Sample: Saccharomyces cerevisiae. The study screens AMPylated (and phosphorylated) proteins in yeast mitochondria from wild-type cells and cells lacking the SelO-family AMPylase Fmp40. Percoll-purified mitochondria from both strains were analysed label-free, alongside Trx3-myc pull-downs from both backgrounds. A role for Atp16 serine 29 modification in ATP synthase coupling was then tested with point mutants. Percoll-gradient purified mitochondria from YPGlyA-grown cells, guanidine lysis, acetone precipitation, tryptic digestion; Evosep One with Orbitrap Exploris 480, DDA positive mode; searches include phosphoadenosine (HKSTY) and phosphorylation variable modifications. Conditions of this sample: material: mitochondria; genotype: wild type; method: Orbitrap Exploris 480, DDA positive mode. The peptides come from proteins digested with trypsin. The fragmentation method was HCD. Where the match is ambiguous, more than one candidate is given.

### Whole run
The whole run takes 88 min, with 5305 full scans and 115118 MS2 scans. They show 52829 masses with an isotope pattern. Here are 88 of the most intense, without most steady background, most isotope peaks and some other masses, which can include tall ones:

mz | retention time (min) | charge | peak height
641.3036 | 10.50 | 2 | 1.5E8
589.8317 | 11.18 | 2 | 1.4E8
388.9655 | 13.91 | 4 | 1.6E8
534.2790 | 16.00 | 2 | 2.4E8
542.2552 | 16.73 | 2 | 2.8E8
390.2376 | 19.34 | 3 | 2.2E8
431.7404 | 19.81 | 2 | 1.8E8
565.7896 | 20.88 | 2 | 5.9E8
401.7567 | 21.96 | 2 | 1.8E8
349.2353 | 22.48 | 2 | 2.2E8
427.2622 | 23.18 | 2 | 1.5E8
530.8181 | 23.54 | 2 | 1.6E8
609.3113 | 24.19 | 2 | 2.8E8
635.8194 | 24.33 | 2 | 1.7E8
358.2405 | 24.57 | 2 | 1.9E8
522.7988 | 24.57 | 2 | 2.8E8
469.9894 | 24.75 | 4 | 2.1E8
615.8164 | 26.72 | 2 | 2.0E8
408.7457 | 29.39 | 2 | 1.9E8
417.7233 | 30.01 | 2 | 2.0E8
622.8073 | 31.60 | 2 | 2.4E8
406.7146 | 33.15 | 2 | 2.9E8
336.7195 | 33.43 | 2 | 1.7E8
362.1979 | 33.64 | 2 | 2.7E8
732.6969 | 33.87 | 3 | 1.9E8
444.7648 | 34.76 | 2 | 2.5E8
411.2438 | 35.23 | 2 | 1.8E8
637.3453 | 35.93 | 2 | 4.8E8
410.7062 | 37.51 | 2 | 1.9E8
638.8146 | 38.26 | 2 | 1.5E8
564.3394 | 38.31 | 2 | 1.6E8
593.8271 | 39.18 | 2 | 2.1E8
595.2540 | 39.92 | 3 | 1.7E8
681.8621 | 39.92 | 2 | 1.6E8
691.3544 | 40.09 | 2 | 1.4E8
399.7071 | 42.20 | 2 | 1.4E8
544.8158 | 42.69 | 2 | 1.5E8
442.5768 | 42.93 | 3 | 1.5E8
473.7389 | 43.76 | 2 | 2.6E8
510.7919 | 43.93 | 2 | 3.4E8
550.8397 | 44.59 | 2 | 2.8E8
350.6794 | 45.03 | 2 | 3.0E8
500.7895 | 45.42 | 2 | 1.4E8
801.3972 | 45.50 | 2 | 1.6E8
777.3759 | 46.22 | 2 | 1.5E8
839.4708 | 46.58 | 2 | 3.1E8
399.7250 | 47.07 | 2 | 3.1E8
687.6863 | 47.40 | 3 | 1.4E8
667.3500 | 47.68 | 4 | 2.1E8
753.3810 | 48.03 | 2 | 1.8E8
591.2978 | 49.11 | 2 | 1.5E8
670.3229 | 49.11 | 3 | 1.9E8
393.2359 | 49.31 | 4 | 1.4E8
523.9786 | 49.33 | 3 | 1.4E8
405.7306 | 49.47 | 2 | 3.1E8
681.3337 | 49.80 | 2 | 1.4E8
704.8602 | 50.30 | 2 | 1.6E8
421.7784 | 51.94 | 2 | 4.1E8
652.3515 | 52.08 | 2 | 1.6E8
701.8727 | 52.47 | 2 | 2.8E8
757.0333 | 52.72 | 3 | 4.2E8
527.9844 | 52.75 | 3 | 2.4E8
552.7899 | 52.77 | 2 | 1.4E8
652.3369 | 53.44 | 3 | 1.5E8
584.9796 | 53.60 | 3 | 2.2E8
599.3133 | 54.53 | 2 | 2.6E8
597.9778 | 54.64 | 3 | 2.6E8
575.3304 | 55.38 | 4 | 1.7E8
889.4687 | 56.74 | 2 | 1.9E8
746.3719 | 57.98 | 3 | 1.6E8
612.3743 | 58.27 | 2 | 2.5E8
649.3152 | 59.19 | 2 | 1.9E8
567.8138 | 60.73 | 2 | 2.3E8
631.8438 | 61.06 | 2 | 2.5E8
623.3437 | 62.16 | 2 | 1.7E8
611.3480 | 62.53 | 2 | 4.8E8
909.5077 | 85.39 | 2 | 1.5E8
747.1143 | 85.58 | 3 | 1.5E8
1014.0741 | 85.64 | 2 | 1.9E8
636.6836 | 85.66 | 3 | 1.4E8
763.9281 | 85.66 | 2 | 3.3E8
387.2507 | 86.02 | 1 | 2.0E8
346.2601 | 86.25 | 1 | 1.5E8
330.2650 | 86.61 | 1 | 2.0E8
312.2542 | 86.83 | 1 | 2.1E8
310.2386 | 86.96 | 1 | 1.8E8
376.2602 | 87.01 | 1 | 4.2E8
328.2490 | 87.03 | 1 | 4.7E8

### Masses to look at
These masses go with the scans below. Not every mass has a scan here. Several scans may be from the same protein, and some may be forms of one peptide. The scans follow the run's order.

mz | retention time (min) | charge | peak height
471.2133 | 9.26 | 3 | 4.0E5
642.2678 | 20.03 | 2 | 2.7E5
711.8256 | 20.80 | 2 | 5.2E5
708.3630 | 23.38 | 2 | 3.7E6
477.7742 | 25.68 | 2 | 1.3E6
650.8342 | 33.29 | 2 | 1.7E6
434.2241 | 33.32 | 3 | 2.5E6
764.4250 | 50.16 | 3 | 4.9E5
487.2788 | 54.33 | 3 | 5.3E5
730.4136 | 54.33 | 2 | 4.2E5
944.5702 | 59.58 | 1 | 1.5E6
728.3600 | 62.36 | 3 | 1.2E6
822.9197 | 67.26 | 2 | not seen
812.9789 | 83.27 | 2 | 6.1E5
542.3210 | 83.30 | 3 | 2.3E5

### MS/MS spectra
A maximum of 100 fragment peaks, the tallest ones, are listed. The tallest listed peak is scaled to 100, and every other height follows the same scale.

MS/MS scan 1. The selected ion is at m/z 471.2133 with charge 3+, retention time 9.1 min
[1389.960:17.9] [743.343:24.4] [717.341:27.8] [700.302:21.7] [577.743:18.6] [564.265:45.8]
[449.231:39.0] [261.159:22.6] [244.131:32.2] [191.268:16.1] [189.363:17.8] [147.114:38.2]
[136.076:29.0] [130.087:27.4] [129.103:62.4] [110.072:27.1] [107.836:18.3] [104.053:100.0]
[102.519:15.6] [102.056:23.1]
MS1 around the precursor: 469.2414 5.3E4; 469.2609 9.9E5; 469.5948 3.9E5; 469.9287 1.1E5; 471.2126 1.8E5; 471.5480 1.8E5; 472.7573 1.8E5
Potential peptides:
1. KDVEMNMDSTNK | high
Fragment matches:
147.11 → y1+ +K
261.16 → y2+ +N
449.23 → y4+ +ST
564.27 → y5+ +D
244.13 → b2+ +KD
717.34 → b6+
129.10 → y1-H2O+
130.09 → y1-NH3+
700.30 → b6-NH3+
102.06 → imm(E)
104.05 → imm(M)

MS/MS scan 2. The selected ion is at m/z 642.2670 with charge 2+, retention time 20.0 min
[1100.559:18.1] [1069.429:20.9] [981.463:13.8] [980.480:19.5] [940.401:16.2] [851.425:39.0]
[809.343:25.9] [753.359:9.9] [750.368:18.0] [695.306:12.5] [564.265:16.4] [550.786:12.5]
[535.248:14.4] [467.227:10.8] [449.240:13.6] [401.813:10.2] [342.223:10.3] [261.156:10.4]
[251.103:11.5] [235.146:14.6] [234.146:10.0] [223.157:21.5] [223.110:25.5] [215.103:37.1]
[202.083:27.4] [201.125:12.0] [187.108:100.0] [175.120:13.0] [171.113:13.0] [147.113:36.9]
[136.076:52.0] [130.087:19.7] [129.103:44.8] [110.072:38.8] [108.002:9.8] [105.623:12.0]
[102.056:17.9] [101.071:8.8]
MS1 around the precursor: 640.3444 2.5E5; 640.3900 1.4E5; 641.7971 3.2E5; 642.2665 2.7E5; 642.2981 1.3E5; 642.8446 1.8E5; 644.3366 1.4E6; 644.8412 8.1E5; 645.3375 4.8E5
Against scan 1, the neutral mass is about 128.10 Da lighter. Recurring here: scan 1's y1+, y2+, y4+ and y5+.
Potential peptides:
1. DVEMNMDSTNK | very high
Fragment matches:
147.11 → y1+ +K
261.16 → y2+ +N
449.24 → y4+ +ST
564.27 → y5+ +D
695.31 → y6+ +M
809.34 → y7+ +N
940.40 → y8+ +M
1069.43 → y9+ +E
215.10 → b2+ +DV
129.10 → y1-H2O+
130.09 → y1-NH3+
187.11 → a2+
102.06 → imm(E)

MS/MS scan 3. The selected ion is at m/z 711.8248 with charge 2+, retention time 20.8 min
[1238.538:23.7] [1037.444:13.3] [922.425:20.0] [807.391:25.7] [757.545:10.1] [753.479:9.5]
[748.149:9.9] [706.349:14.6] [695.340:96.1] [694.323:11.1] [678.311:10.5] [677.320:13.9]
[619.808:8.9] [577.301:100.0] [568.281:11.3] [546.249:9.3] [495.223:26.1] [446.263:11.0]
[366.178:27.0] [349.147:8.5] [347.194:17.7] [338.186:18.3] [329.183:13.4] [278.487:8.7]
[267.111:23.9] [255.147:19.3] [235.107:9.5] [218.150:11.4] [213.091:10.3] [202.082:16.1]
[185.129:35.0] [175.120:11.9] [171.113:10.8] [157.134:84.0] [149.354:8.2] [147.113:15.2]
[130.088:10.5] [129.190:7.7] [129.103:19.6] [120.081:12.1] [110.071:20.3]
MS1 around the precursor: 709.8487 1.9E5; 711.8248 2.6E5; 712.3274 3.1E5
Potential peptides:
1. AISNDDTEPGFEK | very high
Fragment matches:
147.11 → y1+ +K
577.30 → y5+
706.35 → y6+ +E
807.39 → y7+ +T
922.43 → y8+ +D
1037.44 → y9+ +D
1238.54 → y11+ +SN
185.13 → b2+ +AI
129.10 → y1-H2O+
130.09 → y1-NH3+
157.13 → a2+
202.08 → internal SN
120.08 → imm(F)

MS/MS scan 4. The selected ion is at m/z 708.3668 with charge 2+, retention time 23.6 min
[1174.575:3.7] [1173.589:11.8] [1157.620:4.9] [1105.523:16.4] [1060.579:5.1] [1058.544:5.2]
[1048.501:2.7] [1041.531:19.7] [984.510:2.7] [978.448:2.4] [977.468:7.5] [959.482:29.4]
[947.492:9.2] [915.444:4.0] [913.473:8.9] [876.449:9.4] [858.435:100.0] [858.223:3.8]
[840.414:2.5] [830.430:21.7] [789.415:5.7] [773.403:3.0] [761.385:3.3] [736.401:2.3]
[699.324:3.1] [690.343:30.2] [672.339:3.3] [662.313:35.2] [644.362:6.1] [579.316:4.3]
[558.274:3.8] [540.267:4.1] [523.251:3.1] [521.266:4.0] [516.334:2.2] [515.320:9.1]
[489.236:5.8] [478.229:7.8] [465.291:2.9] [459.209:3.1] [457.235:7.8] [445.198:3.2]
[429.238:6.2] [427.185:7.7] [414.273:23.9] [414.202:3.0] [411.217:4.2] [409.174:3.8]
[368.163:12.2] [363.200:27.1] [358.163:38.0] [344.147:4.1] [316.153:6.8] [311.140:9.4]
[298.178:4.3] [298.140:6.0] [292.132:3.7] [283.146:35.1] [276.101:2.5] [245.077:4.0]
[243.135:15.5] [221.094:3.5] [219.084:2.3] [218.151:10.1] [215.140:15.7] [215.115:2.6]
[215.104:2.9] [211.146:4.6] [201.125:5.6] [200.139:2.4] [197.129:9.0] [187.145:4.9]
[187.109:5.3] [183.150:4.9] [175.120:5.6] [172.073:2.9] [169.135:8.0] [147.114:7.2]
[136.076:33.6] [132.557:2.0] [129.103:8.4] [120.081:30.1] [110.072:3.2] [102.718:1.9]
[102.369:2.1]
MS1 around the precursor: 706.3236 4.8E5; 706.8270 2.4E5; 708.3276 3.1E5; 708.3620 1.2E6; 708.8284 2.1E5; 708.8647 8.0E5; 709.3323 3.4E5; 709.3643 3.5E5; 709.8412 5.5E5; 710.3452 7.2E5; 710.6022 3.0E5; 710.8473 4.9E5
Potential peptides:
1. GNSPLASVPTGSSNK | high
Fragment matches:
147.11 → y1+ +K
690.34 → y7+
789.42 → y8+ +V
876.45 → y9+ +S
947.49 → y10+ +A
1060.58 → y11+ +L
1157.62 → y12+ +P
579.32 → y12++
172.07 → b2+ +GN
129.10 → y1-H2O+
672.34 → y7-H2O+
858.44 → y9-H2O+
523.25 → b6-NH3+
298.18 → internal SPL

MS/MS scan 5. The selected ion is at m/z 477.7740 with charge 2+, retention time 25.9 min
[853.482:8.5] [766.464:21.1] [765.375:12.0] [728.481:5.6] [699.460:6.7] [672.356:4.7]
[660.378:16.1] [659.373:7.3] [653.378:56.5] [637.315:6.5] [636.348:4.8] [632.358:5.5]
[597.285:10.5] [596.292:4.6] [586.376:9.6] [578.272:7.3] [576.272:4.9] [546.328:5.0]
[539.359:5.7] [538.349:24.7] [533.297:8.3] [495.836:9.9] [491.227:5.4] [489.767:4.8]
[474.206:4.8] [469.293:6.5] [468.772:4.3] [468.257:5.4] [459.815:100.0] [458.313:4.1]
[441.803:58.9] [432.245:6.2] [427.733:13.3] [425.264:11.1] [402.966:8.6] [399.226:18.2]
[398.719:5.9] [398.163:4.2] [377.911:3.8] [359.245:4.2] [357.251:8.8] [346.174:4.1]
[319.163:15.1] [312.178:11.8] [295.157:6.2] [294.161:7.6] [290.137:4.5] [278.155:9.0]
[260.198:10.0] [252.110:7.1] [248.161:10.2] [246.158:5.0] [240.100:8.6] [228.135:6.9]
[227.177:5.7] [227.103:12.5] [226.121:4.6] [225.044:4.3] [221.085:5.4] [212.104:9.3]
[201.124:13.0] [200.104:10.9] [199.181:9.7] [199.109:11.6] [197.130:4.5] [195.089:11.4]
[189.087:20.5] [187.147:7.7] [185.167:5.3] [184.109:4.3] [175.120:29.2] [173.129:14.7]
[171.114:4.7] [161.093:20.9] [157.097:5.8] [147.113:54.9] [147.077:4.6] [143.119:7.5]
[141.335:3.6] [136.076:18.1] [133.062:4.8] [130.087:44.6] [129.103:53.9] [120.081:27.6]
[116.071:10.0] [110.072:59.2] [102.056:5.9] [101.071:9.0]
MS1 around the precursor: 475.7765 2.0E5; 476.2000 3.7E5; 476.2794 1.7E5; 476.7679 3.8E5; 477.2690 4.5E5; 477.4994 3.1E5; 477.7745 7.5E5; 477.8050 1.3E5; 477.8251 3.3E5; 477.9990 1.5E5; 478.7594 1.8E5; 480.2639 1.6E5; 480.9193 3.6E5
Potential peptides:
1. TSIDLIHR | very high
Fragment matches:
175.12 → y1+ +R
312.18 → y2+ +H
425.26 → y3+ +I
538.35 → y4+ +L
653.38 → y5+ +D
766.46 → y6+ +I
853.48 → y7+ +S
189.09 → b2+ +TS
295.16 → y2-NH3+
636.35 → y5-NH3+
161.09 → a2+
468.77 → precursor-H2O++
110.07 → imm(H)

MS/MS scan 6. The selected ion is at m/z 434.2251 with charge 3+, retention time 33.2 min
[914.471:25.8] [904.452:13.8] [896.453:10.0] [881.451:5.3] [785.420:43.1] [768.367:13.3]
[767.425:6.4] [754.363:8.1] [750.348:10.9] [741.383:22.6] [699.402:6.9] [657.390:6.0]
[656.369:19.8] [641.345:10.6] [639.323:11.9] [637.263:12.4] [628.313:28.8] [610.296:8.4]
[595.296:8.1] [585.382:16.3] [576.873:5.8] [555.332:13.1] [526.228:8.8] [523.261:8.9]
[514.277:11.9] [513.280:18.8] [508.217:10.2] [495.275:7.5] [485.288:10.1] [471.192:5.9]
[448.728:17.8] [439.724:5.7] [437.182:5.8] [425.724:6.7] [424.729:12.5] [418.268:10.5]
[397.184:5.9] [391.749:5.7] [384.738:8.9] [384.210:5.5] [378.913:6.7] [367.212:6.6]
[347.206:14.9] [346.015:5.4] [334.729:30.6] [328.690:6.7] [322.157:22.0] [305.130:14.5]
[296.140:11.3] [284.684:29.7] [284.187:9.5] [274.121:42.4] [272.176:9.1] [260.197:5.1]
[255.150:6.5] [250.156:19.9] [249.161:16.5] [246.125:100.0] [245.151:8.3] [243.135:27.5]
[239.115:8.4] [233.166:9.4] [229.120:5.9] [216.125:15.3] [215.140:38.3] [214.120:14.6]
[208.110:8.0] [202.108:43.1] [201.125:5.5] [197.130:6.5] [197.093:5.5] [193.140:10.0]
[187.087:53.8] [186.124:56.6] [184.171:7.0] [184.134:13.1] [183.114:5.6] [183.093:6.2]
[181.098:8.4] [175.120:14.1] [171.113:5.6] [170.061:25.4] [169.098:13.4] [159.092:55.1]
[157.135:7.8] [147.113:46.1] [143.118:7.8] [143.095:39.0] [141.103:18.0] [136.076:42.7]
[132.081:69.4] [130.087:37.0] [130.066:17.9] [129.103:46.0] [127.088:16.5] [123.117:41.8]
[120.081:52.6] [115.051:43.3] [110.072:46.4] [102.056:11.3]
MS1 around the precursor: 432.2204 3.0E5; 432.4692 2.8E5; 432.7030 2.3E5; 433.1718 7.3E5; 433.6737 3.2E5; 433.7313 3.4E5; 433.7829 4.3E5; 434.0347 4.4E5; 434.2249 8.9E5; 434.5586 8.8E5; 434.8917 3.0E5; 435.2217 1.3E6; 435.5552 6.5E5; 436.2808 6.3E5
Potential peptides:
1. SWLEETHSAIK | very high
Fragment matches:
147.11 → y1+ +K
260.20 → y2+ +I
418.27 → y4+ +SA
555.33 → y5+ +H
656.37 → y6+ +T
328.69 → y6++
785.42 → y7+ +E
914.47 → y8+ +E
514.28 → y9++ +L
274.12 → b2+ +SW
129.10 → y1-H2O+
130.09 → y1-NH3+
201.13 → y4-NH3++
384.21 → y7-H2O++
896.45 → y8-H2O+
448.73 → y8-H2O++
246.13 → a2+
397.18 → internal THSA
102.06 → imm(E)
110.07 → imm(H)
159.09 → imm(W)

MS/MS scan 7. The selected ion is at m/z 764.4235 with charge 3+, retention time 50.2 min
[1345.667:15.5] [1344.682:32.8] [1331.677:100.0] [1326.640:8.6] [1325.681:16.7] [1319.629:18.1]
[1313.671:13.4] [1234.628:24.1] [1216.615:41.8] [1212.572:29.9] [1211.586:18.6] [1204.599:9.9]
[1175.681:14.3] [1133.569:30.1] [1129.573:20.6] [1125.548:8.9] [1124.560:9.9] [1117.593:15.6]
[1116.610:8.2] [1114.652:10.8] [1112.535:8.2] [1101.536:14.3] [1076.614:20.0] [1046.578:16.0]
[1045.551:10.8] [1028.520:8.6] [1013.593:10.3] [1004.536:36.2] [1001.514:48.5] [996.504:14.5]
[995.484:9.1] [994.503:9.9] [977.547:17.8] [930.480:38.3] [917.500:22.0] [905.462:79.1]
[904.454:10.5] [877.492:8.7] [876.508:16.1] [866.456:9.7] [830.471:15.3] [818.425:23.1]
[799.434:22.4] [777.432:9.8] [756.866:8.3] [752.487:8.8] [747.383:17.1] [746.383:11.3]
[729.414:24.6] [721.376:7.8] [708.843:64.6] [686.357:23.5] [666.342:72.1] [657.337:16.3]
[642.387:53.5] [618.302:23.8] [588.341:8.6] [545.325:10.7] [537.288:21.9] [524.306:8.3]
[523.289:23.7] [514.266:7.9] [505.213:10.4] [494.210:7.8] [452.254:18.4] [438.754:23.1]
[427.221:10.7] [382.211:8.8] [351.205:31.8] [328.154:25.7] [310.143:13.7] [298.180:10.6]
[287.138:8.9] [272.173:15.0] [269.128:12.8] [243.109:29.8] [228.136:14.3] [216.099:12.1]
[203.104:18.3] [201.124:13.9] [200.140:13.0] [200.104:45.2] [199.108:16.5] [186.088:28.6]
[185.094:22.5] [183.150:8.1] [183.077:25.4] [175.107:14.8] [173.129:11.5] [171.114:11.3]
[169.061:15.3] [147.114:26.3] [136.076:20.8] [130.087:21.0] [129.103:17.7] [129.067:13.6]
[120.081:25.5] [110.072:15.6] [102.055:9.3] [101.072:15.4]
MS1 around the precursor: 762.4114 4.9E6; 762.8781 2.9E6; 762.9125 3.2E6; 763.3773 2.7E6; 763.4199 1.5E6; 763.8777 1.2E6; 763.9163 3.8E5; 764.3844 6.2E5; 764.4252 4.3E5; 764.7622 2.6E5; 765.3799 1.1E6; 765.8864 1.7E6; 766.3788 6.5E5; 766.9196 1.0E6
Potential peptides:
1. LSPPRPLSEVVAQSTSPPTSLK | high
Fragment matches:
147.11 → y1+ +K
545.33 → y5+
642.39 → y6+ +P
729.41 → y7+ +S
830.47 → y8+ +T
917.50 → y9+ +S
1045.55 → y10+ +Q
523.29 → y10++
1116.61 → y11+ +A
201.12 → b2+ +LS
298.18 → b3+ +P
977.55 → b9+
1076.61 → b10+ +V
1175.68 → b11+ +V
588.34 → b11++
129.10 → y1-H2O+
130.09 → y1-NH3+
1028.52 → y10-NH3+
514.27 → y10-H2O++
173.13 → a2+
101.07 → imm(Q)
102.06 → imm(E)

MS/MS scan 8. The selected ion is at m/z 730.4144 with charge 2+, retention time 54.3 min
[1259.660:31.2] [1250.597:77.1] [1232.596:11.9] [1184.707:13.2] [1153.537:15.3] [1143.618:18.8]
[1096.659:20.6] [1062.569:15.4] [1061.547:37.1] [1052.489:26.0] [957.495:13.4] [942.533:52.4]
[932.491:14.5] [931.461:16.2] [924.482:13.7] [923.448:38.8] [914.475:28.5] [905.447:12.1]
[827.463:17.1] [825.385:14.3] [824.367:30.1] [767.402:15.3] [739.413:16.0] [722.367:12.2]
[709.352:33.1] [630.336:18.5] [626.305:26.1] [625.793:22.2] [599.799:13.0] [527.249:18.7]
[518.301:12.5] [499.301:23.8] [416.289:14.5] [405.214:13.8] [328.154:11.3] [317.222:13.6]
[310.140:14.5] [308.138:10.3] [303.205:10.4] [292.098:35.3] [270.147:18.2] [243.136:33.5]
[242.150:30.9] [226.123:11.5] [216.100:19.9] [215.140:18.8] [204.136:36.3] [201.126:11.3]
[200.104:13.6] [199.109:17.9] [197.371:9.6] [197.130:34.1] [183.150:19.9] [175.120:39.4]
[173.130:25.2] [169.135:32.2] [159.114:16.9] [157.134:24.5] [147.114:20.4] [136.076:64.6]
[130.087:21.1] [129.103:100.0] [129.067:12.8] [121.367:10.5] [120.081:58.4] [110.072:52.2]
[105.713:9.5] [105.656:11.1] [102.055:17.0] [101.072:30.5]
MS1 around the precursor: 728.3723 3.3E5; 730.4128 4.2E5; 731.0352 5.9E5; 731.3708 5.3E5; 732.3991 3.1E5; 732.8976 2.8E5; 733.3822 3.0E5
Potential peptides:
1. KFEIPDSNIVIGK | very high
Fragment matches:
147.11 → y1+ +K
204.14 → y2+ +G
317.22 → y3+ +I
416.29 → y4+ +V
942.53 → y9+
405.21 → b3+ +KFE
518.30 → b4+ +I
931.46 → b8+
1143.62 → b10+ +IV
129.10 → y1-H2O+
130.09 → y1-NH3+
827.46 → y8-H2O+
102.06 → imm(E)
120.08 → imm(F)

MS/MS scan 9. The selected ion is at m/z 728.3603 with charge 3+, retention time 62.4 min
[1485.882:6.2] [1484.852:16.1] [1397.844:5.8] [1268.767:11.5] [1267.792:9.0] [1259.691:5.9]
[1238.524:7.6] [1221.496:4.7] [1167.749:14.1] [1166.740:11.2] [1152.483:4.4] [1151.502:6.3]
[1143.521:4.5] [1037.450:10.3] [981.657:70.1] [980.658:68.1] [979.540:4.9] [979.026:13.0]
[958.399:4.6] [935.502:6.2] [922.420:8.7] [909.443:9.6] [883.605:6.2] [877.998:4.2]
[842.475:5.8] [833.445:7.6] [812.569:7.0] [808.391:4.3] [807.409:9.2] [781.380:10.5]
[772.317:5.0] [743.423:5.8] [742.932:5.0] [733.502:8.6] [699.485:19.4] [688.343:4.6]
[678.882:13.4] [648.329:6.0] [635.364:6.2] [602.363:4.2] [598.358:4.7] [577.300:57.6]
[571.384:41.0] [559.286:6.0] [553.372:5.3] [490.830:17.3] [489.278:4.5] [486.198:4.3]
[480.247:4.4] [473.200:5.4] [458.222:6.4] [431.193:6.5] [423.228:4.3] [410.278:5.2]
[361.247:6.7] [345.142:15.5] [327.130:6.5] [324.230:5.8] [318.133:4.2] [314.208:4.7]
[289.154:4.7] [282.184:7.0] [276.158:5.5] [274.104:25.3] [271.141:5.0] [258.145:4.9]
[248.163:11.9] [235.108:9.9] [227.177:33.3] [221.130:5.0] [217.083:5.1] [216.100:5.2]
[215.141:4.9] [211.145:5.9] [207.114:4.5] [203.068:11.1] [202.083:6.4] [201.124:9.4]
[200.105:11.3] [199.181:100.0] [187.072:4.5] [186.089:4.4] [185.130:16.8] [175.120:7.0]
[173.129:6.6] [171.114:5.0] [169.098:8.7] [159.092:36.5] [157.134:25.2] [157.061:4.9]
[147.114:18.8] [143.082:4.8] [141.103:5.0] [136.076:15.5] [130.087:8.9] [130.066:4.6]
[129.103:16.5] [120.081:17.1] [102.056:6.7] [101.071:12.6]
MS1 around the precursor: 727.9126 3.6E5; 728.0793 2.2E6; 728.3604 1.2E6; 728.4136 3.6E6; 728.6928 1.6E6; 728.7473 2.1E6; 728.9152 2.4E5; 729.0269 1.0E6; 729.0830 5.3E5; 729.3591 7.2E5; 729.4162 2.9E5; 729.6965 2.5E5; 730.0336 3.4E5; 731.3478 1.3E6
Compared with scan 3, the neutral mass is about 760.42 Da heavier. Recurring here: that scan's b2+, y1+, y5+, y8+, y9+ and y11+.
Potential peptides:
1. ALAQTLYAISNDDTEPGFEK | very high
Fragment matches:
147.11 → y1+ +K
276.16 → y2+ +E
423.23 → y3+ +F
480.25 → y4+ +G
577.30 → y5+ +P
289.15 → y5++
922.42 → y8+ +DTE
1037.45 → y9+ +D
1151.50 → y10+ +N
1238.52 → y11+ +S
185.13 → b2+ +AL
598.36 → b6+
129.10 → y1-H2O+
130.09 → y1-NH3+
258.15 → y2-H2O+
559.29 → y5-H2O+
1221.50 → y11-NH3+
157.13 → a2+
431.19 → internal EPGF
101.07 → imm(Q)
102.06 → imm(E)
120.08 → imm(F)
136.08 → imm(Y)

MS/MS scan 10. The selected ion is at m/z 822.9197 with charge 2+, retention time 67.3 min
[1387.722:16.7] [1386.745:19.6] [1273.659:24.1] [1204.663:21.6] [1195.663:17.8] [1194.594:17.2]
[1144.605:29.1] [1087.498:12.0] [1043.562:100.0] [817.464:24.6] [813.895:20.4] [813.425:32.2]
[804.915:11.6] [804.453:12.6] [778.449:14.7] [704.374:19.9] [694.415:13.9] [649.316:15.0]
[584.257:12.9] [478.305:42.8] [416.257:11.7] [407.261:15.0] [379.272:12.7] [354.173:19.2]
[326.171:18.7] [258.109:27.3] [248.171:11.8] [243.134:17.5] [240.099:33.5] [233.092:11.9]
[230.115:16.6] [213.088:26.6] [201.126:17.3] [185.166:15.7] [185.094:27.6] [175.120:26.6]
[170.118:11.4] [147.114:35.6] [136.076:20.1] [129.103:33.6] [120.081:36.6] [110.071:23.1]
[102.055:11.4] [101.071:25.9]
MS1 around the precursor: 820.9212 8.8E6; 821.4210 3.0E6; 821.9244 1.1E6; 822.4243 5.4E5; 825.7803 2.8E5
Potential peptides:
1. QELETPELWETLR as its M+1 isotope | very high
Fragment matches:
175.12 → y1+ +R
704.37 → y5+
817.46 → y6+ +L
1043.56 → y8+ +PE
1144.61 → y9+ +T
1273.66 → y10+ +E
1386.75 → y11+ +L
258.11 → b2+ +QE
240.10 → b2-H2O+
354.17 → b3-NH3+
584.26 → b5-NH3+
101.07 → a1+
230.12 → a2+
813.43 → precursor-H2O++
813.90 → precursor-NH3++
243.13 → internal EL
102.06 → imm(E)

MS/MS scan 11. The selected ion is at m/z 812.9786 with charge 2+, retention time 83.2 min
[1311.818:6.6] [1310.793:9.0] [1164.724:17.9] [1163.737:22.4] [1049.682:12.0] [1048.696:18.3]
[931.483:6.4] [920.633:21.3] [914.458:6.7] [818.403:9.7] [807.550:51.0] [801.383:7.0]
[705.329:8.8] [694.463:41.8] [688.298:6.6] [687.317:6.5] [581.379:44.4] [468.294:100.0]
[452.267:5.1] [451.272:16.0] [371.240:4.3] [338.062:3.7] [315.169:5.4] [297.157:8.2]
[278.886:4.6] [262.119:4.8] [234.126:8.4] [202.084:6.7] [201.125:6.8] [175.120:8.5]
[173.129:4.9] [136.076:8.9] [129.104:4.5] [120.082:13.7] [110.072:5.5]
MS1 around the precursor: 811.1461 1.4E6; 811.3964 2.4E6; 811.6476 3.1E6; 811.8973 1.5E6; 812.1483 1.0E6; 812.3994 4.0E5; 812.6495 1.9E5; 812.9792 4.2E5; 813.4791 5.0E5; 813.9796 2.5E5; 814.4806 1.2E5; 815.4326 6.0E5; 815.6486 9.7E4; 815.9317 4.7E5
Potential peptides:
1. ISNFDQLLILPPVR | very high
Fragment matches:
175.12 → y1+ +R
371.24 → y3+ +PV
468.29 → y4+ +P
581.38 → y5+ +L
694.46 → y6+ +I
807.55 → y7+ +L
920.63 → y8+ +L
1048.70 → y9+ +Q
1163.74 → y10+ +D
1310.79 → y11+ +F
201.13 → b2+ +IS
315.17 → b3+ +N
705.33 → b6+ +FDQ
818.40 → b7+ +L
931.48 → b8+ +L
451.27 → y4-NH3+
297.16 → b3-H2O+
687.32 → b6-H2O+
688.30 → b6-NH3+
801.38 → b7-NH3+
914.46 → b8-NH3+
173.13 → a2+
202.08 → internal SN
234.13 → internal NF-CO
262.12 → internal NF
120.08 → imm(F)

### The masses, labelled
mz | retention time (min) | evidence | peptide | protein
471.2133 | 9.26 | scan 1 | KDVEMNMDSTNK | MRH4
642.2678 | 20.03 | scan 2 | DVEMNMDSTNK | MRH4
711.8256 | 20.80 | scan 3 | AISNDDTEPGFEK | MRH4
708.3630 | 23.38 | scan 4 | GNSPLASVPTGSSNK | MRH4
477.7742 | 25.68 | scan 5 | TSIDLIHR | MRH4
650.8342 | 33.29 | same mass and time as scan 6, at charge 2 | SWLEETHSAIK | MRH4
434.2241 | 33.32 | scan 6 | SWLEETHSAIK | MRH4
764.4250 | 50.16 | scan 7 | LSPPRPLSEVVAQSTSPPTSLK | MRH4
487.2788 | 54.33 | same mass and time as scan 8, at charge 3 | KFEIPDSNIVIGK | MRH4
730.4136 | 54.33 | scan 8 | KFEIPDSNIVIGK | MRH4
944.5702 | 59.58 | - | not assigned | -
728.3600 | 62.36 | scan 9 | ALAQTLYAISNDDTEPGFEK | MRH4
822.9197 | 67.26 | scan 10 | QELETPELWETLR as its M+1 isotope | MRH4
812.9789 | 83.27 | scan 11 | ISNFDQLLILPPVR | MRH4
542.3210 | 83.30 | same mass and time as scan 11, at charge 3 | ISNFDQLLILPPVR | MRH4

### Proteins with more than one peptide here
- Scans 1, 2, 3, 4, 5, 6, 7, 8, 9, 10 and 11: 11 peptides of ATP-dependent RNA helicase MRH4, mitochondrial (MRH4, P53166). These scans cover residues 36-50, 81-92, 97-110, 185-197, 296-306, 370-389, 436-470 and 515-522 of its 561 residues.